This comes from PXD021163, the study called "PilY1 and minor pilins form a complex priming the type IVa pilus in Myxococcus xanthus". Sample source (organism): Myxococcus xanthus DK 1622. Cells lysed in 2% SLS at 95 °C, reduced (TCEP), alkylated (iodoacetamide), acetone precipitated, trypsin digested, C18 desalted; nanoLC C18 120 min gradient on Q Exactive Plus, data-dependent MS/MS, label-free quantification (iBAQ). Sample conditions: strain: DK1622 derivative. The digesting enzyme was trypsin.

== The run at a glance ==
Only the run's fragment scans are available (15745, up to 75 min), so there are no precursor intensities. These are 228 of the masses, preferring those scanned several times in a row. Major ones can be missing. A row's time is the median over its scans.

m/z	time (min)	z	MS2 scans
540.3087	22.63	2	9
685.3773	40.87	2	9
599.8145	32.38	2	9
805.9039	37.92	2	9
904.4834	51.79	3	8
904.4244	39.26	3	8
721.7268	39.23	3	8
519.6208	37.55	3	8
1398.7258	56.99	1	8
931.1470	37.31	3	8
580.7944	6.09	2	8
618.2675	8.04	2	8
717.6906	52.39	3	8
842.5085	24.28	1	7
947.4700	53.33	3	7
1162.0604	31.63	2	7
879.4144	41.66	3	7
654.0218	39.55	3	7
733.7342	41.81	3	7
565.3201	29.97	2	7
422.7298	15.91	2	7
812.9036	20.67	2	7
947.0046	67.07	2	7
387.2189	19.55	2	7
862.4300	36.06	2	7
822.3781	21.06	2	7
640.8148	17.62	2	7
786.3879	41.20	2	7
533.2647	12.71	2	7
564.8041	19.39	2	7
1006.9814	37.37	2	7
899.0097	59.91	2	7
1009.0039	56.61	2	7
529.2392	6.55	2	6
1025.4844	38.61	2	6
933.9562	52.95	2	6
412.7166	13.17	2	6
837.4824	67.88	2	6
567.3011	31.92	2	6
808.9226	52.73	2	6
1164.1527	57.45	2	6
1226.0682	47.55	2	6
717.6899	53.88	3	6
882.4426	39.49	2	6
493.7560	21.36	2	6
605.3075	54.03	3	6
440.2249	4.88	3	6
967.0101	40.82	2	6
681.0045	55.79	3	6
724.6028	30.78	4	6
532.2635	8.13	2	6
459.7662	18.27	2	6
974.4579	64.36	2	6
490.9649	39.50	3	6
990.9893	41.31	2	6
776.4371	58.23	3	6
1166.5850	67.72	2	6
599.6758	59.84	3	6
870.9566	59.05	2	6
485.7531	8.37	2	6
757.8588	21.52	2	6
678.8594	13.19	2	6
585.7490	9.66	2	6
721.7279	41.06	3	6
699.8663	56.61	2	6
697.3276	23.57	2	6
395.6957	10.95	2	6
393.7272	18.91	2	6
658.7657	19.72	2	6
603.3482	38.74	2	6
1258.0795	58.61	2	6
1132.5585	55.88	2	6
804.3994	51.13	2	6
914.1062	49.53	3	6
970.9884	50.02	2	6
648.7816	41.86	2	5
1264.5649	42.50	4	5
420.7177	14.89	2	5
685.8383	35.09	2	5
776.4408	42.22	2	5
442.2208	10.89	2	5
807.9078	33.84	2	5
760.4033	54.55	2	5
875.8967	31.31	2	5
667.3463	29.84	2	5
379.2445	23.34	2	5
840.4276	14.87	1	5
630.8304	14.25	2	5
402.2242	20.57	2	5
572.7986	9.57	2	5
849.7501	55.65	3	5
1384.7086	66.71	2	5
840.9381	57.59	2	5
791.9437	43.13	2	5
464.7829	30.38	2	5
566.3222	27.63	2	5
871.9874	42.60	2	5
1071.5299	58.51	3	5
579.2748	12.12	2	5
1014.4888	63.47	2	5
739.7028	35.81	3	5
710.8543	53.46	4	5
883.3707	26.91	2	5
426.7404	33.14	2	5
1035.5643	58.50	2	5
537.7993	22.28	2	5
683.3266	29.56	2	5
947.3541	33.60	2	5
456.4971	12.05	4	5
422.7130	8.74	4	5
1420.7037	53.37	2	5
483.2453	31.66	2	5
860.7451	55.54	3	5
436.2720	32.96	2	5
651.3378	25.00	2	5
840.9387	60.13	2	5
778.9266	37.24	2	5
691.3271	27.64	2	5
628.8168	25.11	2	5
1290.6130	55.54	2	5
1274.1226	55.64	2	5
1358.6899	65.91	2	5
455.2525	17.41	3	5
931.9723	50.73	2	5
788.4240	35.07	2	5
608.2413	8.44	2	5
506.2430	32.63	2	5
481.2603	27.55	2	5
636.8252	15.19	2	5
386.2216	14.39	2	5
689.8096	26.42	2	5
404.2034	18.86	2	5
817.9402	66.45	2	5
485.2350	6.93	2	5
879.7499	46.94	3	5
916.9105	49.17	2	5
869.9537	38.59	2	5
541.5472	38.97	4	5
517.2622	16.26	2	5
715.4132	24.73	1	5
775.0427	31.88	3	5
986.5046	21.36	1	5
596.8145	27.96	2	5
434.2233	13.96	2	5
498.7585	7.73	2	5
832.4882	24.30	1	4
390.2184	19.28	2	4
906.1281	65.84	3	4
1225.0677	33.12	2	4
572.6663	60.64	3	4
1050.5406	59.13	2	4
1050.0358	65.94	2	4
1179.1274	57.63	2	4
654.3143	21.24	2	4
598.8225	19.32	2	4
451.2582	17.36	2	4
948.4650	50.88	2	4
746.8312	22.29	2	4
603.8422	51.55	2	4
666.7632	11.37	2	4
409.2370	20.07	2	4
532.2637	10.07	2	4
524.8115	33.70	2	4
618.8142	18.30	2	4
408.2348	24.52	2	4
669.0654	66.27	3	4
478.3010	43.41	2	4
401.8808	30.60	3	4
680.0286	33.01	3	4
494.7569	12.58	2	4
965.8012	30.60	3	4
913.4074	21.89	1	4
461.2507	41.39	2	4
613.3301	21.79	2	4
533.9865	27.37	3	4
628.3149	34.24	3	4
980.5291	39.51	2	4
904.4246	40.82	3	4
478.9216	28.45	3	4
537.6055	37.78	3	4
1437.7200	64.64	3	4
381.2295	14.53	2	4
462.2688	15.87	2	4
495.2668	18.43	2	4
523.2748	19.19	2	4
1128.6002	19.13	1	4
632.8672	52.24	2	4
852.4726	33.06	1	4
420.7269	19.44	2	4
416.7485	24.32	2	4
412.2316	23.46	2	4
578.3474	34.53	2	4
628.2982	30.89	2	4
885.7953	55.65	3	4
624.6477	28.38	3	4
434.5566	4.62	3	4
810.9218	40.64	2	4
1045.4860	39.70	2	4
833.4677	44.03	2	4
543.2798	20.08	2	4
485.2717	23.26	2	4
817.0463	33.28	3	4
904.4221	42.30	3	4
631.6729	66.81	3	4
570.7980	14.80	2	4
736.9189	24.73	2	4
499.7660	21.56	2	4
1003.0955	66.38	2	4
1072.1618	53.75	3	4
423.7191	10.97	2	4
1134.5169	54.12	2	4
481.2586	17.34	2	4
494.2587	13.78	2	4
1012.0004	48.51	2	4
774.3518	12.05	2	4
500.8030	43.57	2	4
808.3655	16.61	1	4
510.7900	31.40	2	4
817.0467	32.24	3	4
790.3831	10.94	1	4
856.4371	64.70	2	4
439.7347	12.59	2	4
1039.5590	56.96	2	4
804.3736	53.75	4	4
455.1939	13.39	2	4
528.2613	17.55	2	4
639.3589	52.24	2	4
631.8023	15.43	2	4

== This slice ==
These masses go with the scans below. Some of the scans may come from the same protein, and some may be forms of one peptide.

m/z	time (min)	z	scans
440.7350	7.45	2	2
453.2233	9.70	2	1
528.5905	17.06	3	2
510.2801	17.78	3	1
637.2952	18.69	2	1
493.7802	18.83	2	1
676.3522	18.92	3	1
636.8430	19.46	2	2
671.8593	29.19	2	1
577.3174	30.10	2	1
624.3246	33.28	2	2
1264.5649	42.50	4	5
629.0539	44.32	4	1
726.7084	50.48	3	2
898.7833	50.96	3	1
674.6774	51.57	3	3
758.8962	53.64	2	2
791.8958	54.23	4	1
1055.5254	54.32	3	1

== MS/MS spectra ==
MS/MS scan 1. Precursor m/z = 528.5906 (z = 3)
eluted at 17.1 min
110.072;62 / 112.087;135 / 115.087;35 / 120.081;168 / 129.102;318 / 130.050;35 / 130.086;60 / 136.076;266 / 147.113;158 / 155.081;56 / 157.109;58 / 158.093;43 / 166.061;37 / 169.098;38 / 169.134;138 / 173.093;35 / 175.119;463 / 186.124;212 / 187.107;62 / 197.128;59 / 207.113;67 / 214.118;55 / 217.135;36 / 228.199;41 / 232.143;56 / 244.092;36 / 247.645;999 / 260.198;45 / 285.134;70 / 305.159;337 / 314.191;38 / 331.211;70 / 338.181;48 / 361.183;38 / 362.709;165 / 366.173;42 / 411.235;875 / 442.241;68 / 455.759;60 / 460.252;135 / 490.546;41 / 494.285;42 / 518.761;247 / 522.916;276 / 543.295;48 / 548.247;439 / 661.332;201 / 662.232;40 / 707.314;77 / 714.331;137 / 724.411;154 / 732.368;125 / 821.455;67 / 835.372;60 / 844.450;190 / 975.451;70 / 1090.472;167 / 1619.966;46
Match: RFEDLAQDDYRR (prob. 99%)
Fragment assignments:
immonium R-NH3: 112.087
immonium F: 120.081
immonium Y: 136.076
y1-H2O+: 157.109
y1-NH3+: 158.093
y1+: 175.119
QD internal: 244.092
y3++: 247.645
y4++: 305.159
y2-NH3+: 314.191
y3+: 494.285
y8++: 518.761
p-NH3+++: 522.916
b4+: 548.247
b5+: 661.332
y5-NH3+: 707.314
y11++: 714.331
b6+: 732.368
y6-NH3+: 835.372
b8+: 975.451
b9+: 1090.472

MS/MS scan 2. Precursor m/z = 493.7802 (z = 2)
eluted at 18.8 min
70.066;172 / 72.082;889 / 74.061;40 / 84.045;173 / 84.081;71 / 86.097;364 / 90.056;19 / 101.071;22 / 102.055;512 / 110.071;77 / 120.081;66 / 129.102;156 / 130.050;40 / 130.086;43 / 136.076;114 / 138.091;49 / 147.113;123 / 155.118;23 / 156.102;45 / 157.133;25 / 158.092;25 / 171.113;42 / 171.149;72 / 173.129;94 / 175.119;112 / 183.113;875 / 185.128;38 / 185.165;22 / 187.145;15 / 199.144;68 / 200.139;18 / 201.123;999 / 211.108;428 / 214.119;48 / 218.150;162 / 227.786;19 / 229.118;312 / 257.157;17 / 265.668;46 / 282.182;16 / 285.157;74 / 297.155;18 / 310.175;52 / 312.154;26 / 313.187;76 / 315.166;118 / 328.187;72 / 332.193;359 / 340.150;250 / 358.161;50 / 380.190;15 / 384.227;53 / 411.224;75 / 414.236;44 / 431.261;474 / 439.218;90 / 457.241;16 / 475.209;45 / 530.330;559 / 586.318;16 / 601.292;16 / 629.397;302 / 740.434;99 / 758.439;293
Match: EVEVVVNAK (prob. 99%)
Fragment assignments:
immonium V: 72.082
immonium E-H2O: 84.045
immonium K-NH3: 84.081
a1+: 102.055
y1-H2O+: 129.102
y1-NH3+: 130.086
y1+: 147.113
VV-CO internal: 171.149
VV internal: 199.144
y2-H2O+: 200.139
a2+: 201.123
b2-H2O+: 211.108
VN internal: 214.119
y2+: 218.150
b2+: 229.118
y5-NH3++: 257.157
y5++: 265.668
VNA internal: 285.157
VEV-H2O internal: 310.175
VVN internal: 313.187
y3-NH3+: 315.166
VEV internal: 328.187
y3+: 332.193
b3-H2O+: 340.150
b3+: 358.161
VVNA internal: 384.227
y4-NH3+: 414.236
y4+: 431.261
b4-H2O+: 439.218
y5+: 530.330
y6+: 629.397
y7-H2O+: 740.434
y7+: 758.439

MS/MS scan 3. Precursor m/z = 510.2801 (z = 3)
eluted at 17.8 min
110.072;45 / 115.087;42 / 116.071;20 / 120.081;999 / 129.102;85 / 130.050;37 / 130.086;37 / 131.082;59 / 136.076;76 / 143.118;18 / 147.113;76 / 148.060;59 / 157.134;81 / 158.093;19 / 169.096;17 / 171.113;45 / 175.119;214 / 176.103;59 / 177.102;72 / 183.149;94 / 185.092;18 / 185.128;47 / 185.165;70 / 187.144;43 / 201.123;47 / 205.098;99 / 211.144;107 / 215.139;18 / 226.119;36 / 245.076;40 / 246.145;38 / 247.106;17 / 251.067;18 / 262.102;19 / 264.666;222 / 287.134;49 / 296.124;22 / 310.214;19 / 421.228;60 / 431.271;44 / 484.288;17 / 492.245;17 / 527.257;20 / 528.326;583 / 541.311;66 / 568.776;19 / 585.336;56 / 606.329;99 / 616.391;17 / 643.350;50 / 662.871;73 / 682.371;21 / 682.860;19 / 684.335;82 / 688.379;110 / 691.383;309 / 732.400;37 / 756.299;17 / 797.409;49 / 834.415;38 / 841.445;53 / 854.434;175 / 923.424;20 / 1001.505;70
Match: FGIVRDPTDPQKR (prob. 99%)
Fragment assignments:
immonium F: 120.081
GI-CO internal: 143.118
y1-NH3+: 158.093
GI internal: 171.113
y1+: 175.119
a2+: 177.102
b2+: 205.098
PQ internal: 226.119
y4++: 264.666
y7++: 421.228
y3+: 431.271
IVRD internal: 484.288
b9-H2O++: 492.245
y4+: 528.326
y10++: 606.329
y5+: 643.350
y11++: 662.871
y12-H2O++: 682.371
y12-NH3++: 682.860
b6+: 688.379
y12++: 691.383
y7+: 841.445
b9+: 1001.505

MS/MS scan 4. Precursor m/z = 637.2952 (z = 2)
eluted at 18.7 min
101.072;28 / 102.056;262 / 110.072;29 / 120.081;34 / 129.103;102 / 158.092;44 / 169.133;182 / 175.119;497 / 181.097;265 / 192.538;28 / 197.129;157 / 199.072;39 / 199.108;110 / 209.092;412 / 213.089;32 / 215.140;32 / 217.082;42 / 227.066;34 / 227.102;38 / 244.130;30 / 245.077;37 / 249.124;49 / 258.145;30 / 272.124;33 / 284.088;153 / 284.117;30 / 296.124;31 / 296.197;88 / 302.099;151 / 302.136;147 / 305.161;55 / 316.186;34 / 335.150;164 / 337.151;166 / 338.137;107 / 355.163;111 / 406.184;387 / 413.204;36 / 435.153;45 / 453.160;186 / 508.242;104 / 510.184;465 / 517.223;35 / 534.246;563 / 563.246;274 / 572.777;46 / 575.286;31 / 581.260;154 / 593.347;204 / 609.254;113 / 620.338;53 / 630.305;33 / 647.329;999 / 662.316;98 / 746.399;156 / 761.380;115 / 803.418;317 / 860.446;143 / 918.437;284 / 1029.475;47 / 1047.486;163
Match: EPEDGVLQAC[Carbamidomethyl]R (prob. 99%)
Fragment assignments:
immonium Q: 101.072
a1+: 102.056
y1-NH3+: 158.092
y1+: 175.119
a2+: 199.108
b2-H2O+: 209.092
ED-CO internal: 217.082
ED-H2O internal: 227.066
b2+: 227.102
ED internal: 245.077
DGV internal: 272.124
EDG-H2O internal: 284.088
EDG internal: 302.099
y2+: 335.150
b3-H2O+: 338.137
y3+: 406.184
b4-H2O+: 453.160
b5-H2O+: 510.184
y4-NH3+: 517.223
y4+: 534.246
y10++: 572.777
b6-H2O+: 609.254
y5-NH3+: 630.305
y5+: 647.329
y6+: 746.399
y7+: 803.418
y8+: 918.437
y9-H2O+: 1029.475
y9+: 1047.486

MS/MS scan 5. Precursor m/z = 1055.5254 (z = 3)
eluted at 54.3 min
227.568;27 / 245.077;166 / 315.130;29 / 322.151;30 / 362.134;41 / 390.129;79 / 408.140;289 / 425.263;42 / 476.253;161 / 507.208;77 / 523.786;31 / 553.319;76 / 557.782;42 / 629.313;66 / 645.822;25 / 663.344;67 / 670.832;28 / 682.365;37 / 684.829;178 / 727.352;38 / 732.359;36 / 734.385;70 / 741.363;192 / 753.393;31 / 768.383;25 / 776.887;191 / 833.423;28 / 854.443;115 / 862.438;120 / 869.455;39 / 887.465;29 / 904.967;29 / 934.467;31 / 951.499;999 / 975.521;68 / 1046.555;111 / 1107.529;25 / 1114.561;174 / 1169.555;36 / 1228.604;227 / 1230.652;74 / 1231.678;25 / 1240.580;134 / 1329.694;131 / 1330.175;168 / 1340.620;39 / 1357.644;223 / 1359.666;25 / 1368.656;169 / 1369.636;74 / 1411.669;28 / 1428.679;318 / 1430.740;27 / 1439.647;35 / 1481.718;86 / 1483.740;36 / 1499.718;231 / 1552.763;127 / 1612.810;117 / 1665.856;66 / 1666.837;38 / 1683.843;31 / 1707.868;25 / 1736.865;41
Match: EDYVPSHVELAQLALAAENYPTAEQHLR (prob. 98%)
Fragment assignments:
b2+: 245.077
AEN internal: 315.130
PSH internal: 322.151
b3-H2O+: 390.129
b3+: 408.140
y3+: 425.263
y8++: 476.253
b4+: 507.208
y4+: 553.319
y9++: 557.782
PSHVEL internal: 663.344
y5+: 682.365
b12++: 684.829
b13-H2O++: 732.359
b13++: 741.363
y6+: 753.393
b14-NH3++: 768.383
b14++: 776.887
b15++: 833.423
y7+: 854.443
y8-NH3+: 934.467
y8+: 951.499
y19-NH3++: 1046.555
b20++: 1107.529
y9+: 1114.561
b10+: 1169.555
y10+: 1228.604
b11+: 1240.580
y24++: 1329.694
y11-NH3+: 1340.620
y11+: 1357.644
b12+: 1368.656
y12-NH3+: 1411.669
y12+: 1428.679
b13+: 1481.718
y13+: 1499.718
b14+: 1552.763
y14+: 1612.810
b15+: 1665.856
y15-NH3+: 1666.837
y15+: 1683.843
b16+: 1736.865

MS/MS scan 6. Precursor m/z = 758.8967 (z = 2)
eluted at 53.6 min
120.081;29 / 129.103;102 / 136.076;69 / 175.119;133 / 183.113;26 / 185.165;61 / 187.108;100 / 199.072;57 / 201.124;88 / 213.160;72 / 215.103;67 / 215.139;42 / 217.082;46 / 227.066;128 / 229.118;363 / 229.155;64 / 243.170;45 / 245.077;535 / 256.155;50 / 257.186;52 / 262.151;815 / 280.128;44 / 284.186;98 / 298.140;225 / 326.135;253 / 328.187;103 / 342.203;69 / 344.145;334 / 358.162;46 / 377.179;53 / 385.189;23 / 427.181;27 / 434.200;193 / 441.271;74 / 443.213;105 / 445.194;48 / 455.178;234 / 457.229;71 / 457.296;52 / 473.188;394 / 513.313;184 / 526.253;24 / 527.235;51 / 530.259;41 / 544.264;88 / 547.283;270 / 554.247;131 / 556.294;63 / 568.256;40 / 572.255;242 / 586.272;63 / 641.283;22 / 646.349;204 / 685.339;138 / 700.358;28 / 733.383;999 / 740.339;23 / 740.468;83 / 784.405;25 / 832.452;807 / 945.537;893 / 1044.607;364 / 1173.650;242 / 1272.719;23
Match: EDVEVLVSVIGDSR (prob. 99%)
Fragment assignments:
y1+: 175.119
VL-CO internal: 185.165
VS internal: 187.108
VE-CO internal: 201.124
VL internal: 213.160
DV internal: 215.103
a2+: 217.082
b2-H2O+: 227.066
VE internal: 229.118
b2+: 245.077
y2+: 262.151
b3-H2O+: 326.135
VEV internal: 328.187
EVL internal: 342.203
b3+: 344.145
y3+: 377.179
y4+: 434.200
VEVL internal: 441.271
DVEV internal: 443.213
a4+: 445.194
b4-H2O+: 455.178
b4+: 473.188
y5-NH3+: 530.259
a5+: 544.264
y5+: 547.283
b5-H2O+: 554.247
b5+: 572.255
y6+: 646.349
b6+: 685.339
y7+: 733.383
b7+: 784.405
y8+: 832.452
y9+: 945.537
y10+: 1044.607
y11+: 1173.650
y12+: 1272.719

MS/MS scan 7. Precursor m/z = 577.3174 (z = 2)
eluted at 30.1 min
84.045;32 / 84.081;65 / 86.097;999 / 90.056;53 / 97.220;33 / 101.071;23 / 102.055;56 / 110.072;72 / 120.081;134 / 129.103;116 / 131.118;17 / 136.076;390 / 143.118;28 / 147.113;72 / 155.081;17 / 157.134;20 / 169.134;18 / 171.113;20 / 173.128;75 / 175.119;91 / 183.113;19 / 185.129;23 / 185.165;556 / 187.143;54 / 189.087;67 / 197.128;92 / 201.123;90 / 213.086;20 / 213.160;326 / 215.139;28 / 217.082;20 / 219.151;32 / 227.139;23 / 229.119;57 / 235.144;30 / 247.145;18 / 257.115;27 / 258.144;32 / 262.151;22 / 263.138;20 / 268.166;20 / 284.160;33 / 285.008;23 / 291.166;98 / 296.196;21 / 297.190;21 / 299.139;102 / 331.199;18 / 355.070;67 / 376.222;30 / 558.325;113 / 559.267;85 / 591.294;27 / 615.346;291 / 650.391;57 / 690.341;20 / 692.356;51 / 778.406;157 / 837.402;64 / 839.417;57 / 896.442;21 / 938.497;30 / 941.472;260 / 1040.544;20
Match: IVYYGPGLSGK (prob. 99%)
Fragment assignments:
immonium K-NH3: 84.081
immonium L/I: 86.097
y1-H2O+: 129.103
immonium Y: 136.076
GL-CO internal: 143.118
y1+: 147.113
GP internal: 155.081
GL internal: 171.113
LS-CO internal: 173.128
LS-H2O internal: 183.113
a2+: 185.165
LS internal: 201.123
b2+: 213.160
VY-CO internal: 235.144
GLS internal: 258.144
VY internal: 263.138
PGL internal: 268.166
y3+: 291.166
b3+: 376.222
y6+: 558.325
y7+: 615.346
y8+: 778.406
y9+: 941.472
y10+: 1040.544

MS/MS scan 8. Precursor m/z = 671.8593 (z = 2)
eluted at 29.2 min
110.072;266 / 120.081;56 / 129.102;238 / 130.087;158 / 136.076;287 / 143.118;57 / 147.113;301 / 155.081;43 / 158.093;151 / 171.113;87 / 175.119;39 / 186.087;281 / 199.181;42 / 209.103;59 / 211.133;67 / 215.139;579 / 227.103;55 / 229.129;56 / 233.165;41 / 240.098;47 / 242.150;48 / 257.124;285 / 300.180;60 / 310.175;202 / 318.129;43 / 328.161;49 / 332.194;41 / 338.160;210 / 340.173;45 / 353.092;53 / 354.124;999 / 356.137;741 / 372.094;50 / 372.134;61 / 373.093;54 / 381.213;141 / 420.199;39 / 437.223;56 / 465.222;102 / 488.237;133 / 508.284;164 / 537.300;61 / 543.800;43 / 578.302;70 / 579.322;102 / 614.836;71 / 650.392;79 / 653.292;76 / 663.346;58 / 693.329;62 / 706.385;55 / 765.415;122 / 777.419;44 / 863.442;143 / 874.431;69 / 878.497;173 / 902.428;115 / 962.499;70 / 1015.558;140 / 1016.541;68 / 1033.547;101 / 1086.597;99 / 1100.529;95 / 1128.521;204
Match: NAAAHLDLGVAYK (prob. 99%)
Fragment assignments:
immonium H: 110.072
y1-H2O+: 129.102
y1-NH3+: 130.087
immonium Y: 136.076
LG-CO internal: 143.118
y1+: 147.113
a2+: 158.093
LG internal: 171.113
b2+: 186.087
AH internal: 209.103
a3+: 229.129
b3-NH3+: 240.098
b3+: 257.124
y2+: 310.175
b4+: 328.161
b7-H2O++: 338.160
y3+: 381.213
a5+: 437.223
b5+: 465.222
y9++: 508.284
y5+: 537.300
y10++: 543.800
b6+: 578.302
y11++: 579.322
y12++: 614.836
y6+: 650.392
p-NH3++: 663.346
b7+: 693.329
y7+: 765.415
b9+: 863.442
y8+: 878.497
b10+: 962.499
y9+: 1015.558
b11+: 1033.547
y10+: 1086.597

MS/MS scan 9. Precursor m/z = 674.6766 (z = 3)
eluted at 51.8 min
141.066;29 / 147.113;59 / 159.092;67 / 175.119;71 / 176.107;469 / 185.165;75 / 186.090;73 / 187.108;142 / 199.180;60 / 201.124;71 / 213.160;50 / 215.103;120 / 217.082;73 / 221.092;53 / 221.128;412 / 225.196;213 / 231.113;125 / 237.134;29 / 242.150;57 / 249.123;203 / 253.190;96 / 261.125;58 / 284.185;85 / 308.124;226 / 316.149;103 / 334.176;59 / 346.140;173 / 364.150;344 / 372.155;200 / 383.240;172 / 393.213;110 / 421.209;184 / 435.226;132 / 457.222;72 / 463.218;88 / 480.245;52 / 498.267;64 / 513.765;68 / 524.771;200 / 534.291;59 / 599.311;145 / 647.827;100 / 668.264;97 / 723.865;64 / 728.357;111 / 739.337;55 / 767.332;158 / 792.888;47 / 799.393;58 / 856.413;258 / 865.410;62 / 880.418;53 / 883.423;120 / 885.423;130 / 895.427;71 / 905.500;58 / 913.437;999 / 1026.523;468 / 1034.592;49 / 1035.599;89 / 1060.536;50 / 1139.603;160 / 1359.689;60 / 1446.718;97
Match: FTDVISGYLLGGAETDHVK (prob. 99%)
Fragment assignments:
y1+: 147.113
VI-CO internal: 185.165
DV-CO internal: 187.108
IS internal: 201.124
VI internal: 213.160
DV internal: 215.103
TD internal: 217.082
GY internal: 221.092
a2+: 221.128
b2-H2O+: 231.113
HV internal: 237.134
b2+: 249.123
SGY internal: 308.124
TDV internal: 316.149
GYL internal: 334.176
b3-H2O+: 346.140
b3+: 364.150
y3+: 383.240
ISGY internal: 421.209
a4+: 435.226
y9++: 457.222
b4+: 463.218
y4+: 498.267
y10++: 513.765
y5+: 599.311
y14++: 723.865
y6+: 728.357
y7+: 799.393
y8+: 856.413
b8-H2O+: 865.410
b8+: 883.423
y9-H2O+: 895.427
y9+: 913.437
y10+: 1026.523
y11+: 1139.603
y13+: 1359.689
y14+: 1446.718

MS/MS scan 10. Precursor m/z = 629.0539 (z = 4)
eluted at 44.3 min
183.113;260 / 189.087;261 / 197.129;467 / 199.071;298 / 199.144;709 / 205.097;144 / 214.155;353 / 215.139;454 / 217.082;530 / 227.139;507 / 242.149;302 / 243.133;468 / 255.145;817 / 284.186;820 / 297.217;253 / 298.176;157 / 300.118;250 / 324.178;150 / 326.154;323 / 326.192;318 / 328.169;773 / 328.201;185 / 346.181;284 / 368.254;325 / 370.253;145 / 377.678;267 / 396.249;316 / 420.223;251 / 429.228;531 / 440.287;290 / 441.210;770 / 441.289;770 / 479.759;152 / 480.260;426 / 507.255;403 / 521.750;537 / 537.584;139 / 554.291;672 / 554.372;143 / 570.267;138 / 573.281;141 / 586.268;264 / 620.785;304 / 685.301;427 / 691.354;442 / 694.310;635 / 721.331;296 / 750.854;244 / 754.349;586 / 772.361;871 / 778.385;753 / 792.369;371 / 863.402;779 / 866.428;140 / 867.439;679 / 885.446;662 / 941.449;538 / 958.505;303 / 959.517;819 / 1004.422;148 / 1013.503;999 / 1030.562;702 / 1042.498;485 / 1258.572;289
Match: FGIDHTTIQIESETYSHLGEVH (prob. 99%)
Fragment assignments:
ES-CO internal: 189.087
TI-H2O internal: 197.129
ES-H2O internal: 199.071
b2+: 205.097
IQ-CO internal: 214.155
TI internal: 215.139
ES internal: 217.082
IQ internal: 242.149
IE internal: 243.133
y2+: 255.145
y6++: 346.181
b7-H2O++: 377.678
y4+: 441.210
b9++: 507.255
y9++: 521.750
y5+: 554.291
b5+: 570.267
y10++: 586.268
y11-H2O++: 620.785
y12-H2O++: 685.301
y6+: 691.354
y12++: 694.310
y13++: 750.854
b7-H2O+: 754.349
b7+: 772.361
y7+: 778.385
b8-H2O+: 867.439
b8+: 885.446
y8+: 941.449
b9+: 1013.503
y9+: 1042.498
y11+: 1258.572

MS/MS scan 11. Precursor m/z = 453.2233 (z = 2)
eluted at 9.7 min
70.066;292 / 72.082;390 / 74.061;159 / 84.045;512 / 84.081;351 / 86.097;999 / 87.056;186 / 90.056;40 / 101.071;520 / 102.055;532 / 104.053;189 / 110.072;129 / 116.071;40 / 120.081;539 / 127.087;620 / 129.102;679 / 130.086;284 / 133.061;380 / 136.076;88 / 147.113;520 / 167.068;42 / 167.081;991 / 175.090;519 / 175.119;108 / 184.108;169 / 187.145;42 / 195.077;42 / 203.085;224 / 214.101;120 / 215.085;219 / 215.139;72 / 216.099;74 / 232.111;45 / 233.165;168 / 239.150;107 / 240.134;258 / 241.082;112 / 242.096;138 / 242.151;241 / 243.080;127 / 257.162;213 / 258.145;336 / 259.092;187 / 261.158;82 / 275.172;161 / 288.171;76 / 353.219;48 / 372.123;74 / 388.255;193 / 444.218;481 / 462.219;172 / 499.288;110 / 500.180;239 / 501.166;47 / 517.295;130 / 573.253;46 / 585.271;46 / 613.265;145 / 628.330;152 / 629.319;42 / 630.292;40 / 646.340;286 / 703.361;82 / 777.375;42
Match: QMEELQK (prob. 99%)
Fragment assignments:
immonium E-H2O: 84.045
immonium K-NH3: 84.081
immonium L/I: 86.097
a1+: 101.071
immonium E: 102.055
immonium M: 104.053
y1-H2O+: 129.102
y1-NH3+: 130.086
y1+: 147.113
a2+: 232.111
b2-H2O+: 242.096
b2-NH3+: 243.080
y2-H2O+: 257.162
y2-NH3+: 258.145
y2+: 275.172
b3-NH3+: 372.123
y3+: 388.255
p-H2O++: 444.218
y4-H2O+: 499.288
b4-H2O+: 500.180
b4-NH3+: 501.166
y4+: 517.295
b5-H2O+: 613.265
y5-H2O+: 628.330
y5-NH3+: 629.319
y5+: 646.340
y6+: 777.375

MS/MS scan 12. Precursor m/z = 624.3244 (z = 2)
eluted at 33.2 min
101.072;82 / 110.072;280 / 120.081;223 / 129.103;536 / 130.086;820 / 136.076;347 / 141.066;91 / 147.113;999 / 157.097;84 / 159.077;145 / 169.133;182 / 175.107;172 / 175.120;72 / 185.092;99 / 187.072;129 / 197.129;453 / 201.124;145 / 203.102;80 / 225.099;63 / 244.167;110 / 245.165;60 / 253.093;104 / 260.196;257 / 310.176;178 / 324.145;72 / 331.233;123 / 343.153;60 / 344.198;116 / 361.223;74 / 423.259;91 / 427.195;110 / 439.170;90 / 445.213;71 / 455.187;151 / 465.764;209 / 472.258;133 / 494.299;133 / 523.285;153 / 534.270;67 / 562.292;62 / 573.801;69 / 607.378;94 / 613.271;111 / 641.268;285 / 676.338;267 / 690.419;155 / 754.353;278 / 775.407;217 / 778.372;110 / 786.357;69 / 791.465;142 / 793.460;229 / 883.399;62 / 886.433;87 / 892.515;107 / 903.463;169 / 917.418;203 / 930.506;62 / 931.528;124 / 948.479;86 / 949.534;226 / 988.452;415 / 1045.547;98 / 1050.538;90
Match: TTDHWIYAIK (prob. 99%)
Fragment assignments:
immonium H: 110.072
y1-H2O+: 129.103
y1-NH3+: 130.086
immonium Y: 136.076
y1+: 147.113
a2+: 175.107
b2-H2O+: 185.092
b2+: 203.102
DH-CO internal: 225.099
DH internal: 253.093
y2+: 260.196
HW internal: 324.145
y3+: 331.233
a4+: 427.195
DHW internal: 439.170
b4+: 455.187
y7++: 465.764
y4+: 494.299
WIYA internal: 534.270
y9++: 573.801
y5+: 607.378
a5+: 613.271
b5+: 641.268
b6+: 754.353
y6+: 793.460
b7+: 917.418
b8+: 988.452
y8+: 1045.547
Apparently also in the isolation window: ADLGTTGPIIYK, 2+, precursor 624.85. Ions: b2+ 187.072, y2+ 310.176, y3+ 423.259, y6+ 690.419, y7+ 791.465, y8+ 892.515, y9+ 949.534

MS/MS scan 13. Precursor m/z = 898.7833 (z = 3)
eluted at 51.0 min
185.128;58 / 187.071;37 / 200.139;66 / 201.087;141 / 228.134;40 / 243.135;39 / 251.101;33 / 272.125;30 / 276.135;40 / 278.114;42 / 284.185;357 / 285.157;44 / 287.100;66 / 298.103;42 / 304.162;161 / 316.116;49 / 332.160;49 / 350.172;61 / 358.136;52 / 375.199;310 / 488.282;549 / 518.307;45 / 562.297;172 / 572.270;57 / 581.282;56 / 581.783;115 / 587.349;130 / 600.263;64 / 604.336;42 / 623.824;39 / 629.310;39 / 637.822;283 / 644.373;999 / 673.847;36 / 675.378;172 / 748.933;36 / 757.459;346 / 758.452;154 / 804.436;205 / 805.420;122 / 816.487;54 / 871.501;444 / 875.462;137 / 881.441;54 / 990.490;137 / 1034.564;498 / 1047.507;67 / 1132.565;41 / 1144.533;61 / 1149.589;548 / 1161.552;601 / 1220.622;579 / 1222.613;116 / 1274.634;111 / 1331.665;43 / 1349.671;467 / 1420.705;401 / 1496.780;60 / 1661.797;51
Match: KFQSALEADGNLAEADYNLGVLAER (prob. 99%)
Fragment assignments:
AL internal: 185.128
AD internal: 187.071
NL-CO internal: 200.139
EA internal: 201.087
NL internal: 228.134
LE internal: 243.135
AEA internal: 272.125
FQ internal: 276.135
YN internal: 278.114
GNL internal: 285.157
DGN internal: 287.100
EAD-H2O internal: 298.103
y2+: 304.162
EAD internal: 316.116
ADGN internal: 358.136
y3+: 375.199
y4+: 488.282
b5+: 562.297
b11-H2O++: 572.270
b11++: 581.282
y5+: 587.349
b12-NH3++: 629.310
b12++: 637.822
y6+: 644.373
b6+: 675.378
y7+: 757.459
b7+: 804.436
y8+: 871.501
b8+: 875.462
b9+: 990.490
y9+: 1034.564
b10+: 1047.507
y10-NH3+: 1132.565
b11-NH3+: 1144.533
y10+: 1149.589
b11+: 1161.552
y11+: 1220.622
b12+: 1274.634
y12-H2O+: 1331.665
y12+: 1349.671
y13+: 1420.705

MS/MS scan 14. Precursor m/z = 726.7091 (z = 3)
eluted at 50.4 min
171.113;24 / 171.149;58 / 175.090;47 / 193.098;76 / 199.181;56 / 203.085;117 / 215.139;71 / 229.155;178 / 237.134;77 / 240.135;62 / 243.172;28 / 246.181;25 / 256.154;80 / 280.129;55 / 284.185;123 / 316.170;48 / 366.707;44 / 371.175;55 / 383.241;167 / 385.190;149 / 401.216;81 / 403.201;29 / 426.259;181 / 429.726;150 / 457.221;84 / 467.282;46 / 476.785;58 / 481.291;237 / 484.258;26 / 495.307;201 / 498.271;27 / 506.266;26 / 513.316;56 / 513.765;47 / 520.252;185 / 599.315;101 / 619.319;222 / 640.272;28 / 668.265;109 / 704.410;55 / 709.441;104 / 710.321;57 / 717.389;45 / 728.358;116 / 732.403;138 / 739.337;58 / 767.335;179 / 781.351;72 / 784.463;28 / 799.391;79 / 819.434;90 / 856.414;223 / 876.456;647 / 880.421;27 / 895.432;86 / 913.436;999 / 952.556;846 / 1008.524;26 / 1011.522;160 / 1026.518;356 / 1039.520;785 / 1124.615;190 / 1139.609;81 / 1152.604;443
Relative to scan 9, this peptide measures about 156.10 Da heavier. Recurring here: scan 9's y6+, y7+, y8+, y9+, y9++, y10+, y10++ and y11+. Moved by the same mass: scan 9's b3+ to 520.252 (b4+ here), b4+ to 619.319 (b5+ here), b8+ to 1039.520 (b9+ here).
Match: RFTDVISGYLLGGAETDHVK (prob. 99%)
Fragment assignments:
LG internal: 171.113
y2-NH3+: 229.155
HV internal: 237.134
y2+: 246.181
b6++: 366.707
y3+: 383.241
b7-H2O++: 401.216
b8-H2O++: 429.726
y9++: 457.221
y4+: 498.271
y10++: 513.765
b4+: 520.252
y5+: 599.315
b5+: 619.319
a6+: 704.410
y6+: 728.358
b6+: 732.403
y7+: 799.391
b7+: 819.434
y8+: 856.414
b8+: 876.456
y9-H2O+: 895.432
y9+: 913.436
y19++: 1011.522
y10+: 1026.518
b9+: 1039.520
a10+: 1124.615
y11+: 1139.609
b10+: 1152.604

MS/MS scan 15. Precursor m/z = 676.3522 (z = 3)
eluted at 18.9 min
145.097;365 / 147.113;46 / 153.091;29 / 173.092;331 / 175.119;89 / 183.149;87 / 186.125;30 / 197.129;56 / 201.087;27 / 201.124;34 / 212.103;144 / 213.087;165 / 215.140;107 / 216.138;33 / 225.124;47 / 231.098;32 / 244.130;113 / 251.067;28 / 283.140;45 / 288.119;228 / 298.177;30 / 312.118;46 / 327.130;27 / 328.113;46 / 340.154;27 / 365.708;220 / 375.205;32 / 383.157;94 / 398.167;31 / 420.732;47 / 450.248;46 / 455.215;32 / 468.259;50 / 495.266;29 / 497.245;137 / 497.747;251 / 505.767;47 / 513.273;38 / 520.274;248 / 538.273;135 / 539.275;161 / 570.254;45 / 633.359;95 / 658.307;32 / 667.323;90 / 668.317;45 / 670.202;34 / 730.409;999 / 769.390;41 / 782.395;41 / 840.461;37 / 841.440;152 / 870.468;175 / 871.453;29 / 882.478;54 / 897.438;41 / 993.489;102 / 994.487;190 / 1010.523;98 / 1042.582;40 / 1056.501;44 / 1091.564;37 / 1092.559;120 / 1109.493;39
Match: TADPNAGKTEALQPISNTAK (prob. 90%)
Fragment assignments:
a2+: 145.097
y1+: 147.113
b2+: 173.092
GK internal: 186.125
EA internal: 201.087
y2-NH3+: 201.124
PN internal: 212.103
DP internal: 213.087
TE internal: 231.098
PNA internal: 283.140
b3+: 288.119
PIS internal: 298.177
DPN internal: 327.130
y7++: 365.708
ADPN internal: 398.167
y8-H2O++: 420.732
PNAGK internal: 468.259
y5+: 520.274
b6+: 570.254
y6+: 633.359
y7+: 730.409
y8-H2O+: 840.461
y8-NH3+: 841.440
y17++: 870.468
y10+: 1042.582
b11+: 1056.501

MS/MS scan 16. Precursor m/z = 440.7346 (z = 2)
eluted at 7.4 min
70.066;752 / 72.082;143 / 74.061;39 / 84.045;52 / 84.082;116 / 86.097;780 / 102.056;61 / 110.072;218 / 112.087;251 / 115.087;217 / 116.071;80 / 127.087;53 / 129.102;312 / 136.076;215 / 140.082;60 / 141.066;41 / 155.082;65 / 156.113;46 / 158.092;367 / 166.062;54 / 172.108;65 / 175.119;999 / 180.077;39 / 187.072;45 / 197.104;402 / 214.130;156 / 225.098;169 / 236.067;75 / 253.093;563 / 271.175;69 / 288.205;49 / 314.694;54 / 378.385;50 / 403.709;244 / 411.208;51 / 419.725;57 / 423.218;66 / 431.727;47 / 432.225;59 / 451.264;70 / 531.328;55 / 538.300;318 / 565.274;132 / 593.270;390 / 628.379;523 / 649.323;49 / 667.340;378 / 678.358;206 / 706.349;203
Match: GRESYLR (prob. 99%)
Fragment assignments:
immonium E-H2O: 84.045
immonium L/I: 86.097
immonium E: 102.056
immonium R-NH3: 112.087
immonium Y: 136.076
y1-NH3+: 158.092
y1+: 175.119
b2-NH3+: 197.104
b2+: 214.130
y2-NH3+: 271.175
y2+: 288.205
y6-NH3++: 403.709
p-H2O++: 431.727
p-NH3++: 432.225
y3+: 451.264
y4+: 538.300
a5+: 565.274
b5+: 593.270
y5-H2O+: 649.323
y5+: 667.340
a6+: 678.358
b6+: 706.349

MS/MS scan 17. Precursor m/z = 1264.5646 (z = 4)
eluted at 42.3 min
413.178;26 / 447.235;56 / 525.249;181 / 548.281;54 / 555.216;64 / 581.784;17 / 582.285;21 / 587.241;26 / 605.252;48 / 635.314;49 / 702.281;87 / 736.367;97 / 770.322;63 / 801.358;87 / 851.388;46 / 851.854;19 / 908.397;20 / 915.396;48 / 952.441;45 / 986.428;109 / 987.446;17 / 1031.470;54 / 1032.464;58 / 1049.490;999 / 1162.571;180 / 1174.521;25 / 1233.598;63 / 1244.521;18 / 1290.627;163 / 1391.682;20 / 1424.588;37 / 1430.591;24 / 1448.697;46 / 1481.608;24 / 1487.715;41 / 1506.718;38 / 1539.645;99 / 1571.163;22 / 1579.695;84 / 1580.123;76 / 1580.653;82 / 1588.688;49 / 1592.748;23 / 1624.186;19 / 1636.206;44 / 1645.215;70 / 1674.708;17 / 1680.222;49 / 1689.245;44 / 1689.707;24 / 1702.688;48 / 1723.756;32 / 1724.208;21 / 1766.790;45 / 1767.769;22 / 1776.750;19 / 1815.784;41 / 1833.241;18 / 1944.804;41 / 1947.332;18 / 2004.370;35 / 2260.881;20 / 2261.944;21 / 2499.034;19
Match: unassigned

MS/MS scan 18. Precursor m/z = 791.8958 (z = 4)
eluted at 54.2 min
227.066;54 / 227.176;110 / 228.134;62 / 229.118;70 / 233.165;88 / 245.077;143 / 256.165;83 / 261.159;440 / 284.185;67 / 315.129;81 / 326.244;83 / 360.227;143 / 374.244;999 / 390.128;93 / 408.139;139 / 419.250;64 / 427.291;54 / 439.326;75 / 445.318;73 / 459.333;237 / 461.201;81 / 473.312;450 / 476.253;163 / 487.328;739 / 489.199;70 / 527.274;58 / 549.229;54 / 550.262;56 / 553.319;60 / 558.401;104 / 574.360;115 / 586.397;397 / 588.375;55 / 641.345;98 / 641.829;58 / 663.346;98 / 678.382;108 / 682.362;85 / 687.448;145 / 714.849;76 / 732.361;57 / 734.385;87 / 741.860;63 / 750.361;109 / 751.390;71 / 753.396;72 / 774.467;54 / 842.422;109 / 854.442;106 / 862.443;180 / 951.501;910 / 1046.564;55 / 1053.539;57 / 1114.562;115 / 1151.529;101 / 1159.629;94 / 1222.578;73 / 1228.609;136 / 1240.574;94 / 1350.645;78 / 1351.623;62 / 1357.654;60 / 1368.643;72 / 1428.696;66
Same neutral mass as scan 5, in a different charge state and at about the same time. Recurring here: that scan's y6+, y7+, y8+, y8++, y9+, y10+, y11+ and y12+.
Match: EDYVPSHVELAQLALAAENYPTAEQHLR (prob. 99%)
Fragment assignments:
b2-H2O+: 227.066
b2+: 245.077
ALA internal: 256.165
AEN internal: 315.129
b3-H2O+: 390.128
b3+: 408.139
y8++: 476.253
b4-H2O+: 489.199
PSHVE internal: 550.262
y4+: 553.319
PSHVEL internal: 663.346
y5+: 682.362
y12++: 714.849
b13-H2O++: 732.361
y13-NH3++: 741.860
y13++: 750.361
y6+: 753.396
y15++: 842.422
y7+: 854.442
y8+: 951.501
y9+: 1114.562
b10-H2O+: 1151.529
b11-H2O+: 1222.578
y10+: 1228.609
b11+: 1240.574
b12-H2O+: 1350.645
b12-NH3+: 1351.623
y11+: 1357.654
b12+: 1368.643
y12+: 1428.696

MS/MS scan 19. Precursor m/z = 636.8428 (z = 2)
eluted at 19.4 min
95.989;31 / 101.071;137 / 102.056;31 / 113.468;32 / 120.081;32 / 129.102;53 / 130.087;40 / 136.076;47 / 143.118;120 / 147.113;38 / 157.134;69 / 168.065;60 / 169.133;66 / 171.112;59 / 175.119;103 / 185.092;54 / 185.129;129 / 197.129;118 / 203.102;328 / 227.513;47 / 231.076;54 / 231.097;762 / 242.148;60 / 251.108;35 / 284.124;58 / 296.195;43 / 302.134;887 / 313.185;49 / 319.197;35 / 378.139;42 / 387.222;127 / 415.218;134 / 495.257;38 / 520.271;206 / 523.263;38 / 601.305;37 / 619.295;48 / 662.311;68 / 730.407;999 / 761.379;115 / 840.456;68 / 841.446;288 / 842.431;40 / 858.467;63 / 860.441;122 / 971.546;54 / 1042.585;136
Compared with scan 15, this peptide measures about 754.36 Da lighter. The peaks in common include scan 15's y1+, y5+, y7+ and y10+. Moved by the same mass: scan 15's b11+ to 302.134 (b3+ here).
Match: TEALQPISNTAK (prob. 99%)
Fragment assignments:
immonium Q: 101.071
immonium E: 102.056
y1-H2O+: 129.102
y1-NH3+: 130.087
y1+: 147.113
AL-CO internal: 157.134
AL internal: 185.129
a2+: 203.102
b2+: 231.097
LQ internal: 242.148
b3-H2O+: 284.124
b3+: 302.134
ALQ internal: 313.185
y3+: 319.197
a4+: 387.222
b4+: 415.218
y5+: 520.271
y7+: 730.407
y8-NH3+: 841.446
y8+: 858.467
y9+: 971.546
y10+: 1042.585

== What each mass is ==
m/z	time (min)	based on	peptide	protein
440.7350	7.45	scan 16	GRESYLR	DUF481 domain-containing protein (Q1CZE8)
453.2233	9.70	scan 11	QMEELQK	aglT
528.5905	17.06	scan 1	RFEDLAQDDYRR	Oxidoreductase, aldo/keto reductase family (Q1DFJ0)
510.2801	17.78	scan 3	FGIVRDPTDPQKR	Oxidoreductase, aldo/keto reductase family (Q1DFJ0)
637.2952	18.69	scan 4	EPEDGVLQAC[Carbamidomethyl]R	Oxidoreductase, aldo/keto reductase family (Q1DFJ0)
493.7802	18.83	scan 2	EVEVVVNAK	aglT
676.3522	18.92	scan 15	TADPNAGKTEALQPISNTAK	aglT
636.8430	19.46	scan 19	TEALQPISNTAK	aglT
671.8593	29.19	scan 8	NAAAHLDLGVAYK	aglT
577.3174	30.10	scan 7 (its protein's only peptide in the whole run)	IVYYGPGLSGK	Gliding motility protein (Q1CXQ3) (rests on one peptide)
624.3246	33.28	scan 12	TTDHWIYAIK	DUF481 domain-containing protein (Q1CZE8)
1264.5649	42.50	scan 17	unknown	-
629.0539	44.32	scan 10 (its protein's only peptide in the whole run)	FGIDHTTIQIESETYSHLGEVH	Cation efflux family protein (Q1D6Z4) (rests on one peptide)
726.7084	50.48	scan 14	RFTDVISGYLLGGAETDHVK	DUF481 domain-containing protein (Q1CZE8)
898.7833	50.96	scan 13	KFQSALEADGNLAEADYNLGVLAER	aglT
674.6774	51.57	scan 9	FTDVISGYLLGGAETDHVK	DUF481 domain-containing protein (Q1CZE8)
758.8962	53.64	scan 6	EDVEVLVSVIGDSR	DUF481 domain-containing protein (Q1CZE8)
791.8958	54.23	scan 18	EDYVPSHVELAQLALAAENYPTAEQHLR	aglT
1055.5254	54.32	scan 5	EDYVPSHVELAQLALAAENYPTAEQHLR	aglT

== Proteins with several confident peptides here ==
- Scans 1, 3 and 4: 3 peptides of Oxidoreductase, aldo/keto reductase family (MXAN_0303, Q1DFJ0). These scans cover residues 82-94, 184-194 and 217-228 of its 336 residues.
- Scans 2, 5, 8, 11, 13, 15, 18 and 19: 7 peptides of Adventurous gliding motility protein AglT (aglT, Q1D2U6). These scans cover residues 36-55, 82-106, 261-288, 297-309, 381-389 and 401-407 of its 478 residues.
- Scans 6, 9, 12, 14 and 16: 5 peptides of DUF481 domain-containing protein (MXAN_6090, Q1CZE8). These scans cover residues 125-134, 170-189, 213-219 and 267-280 of its 330 residues.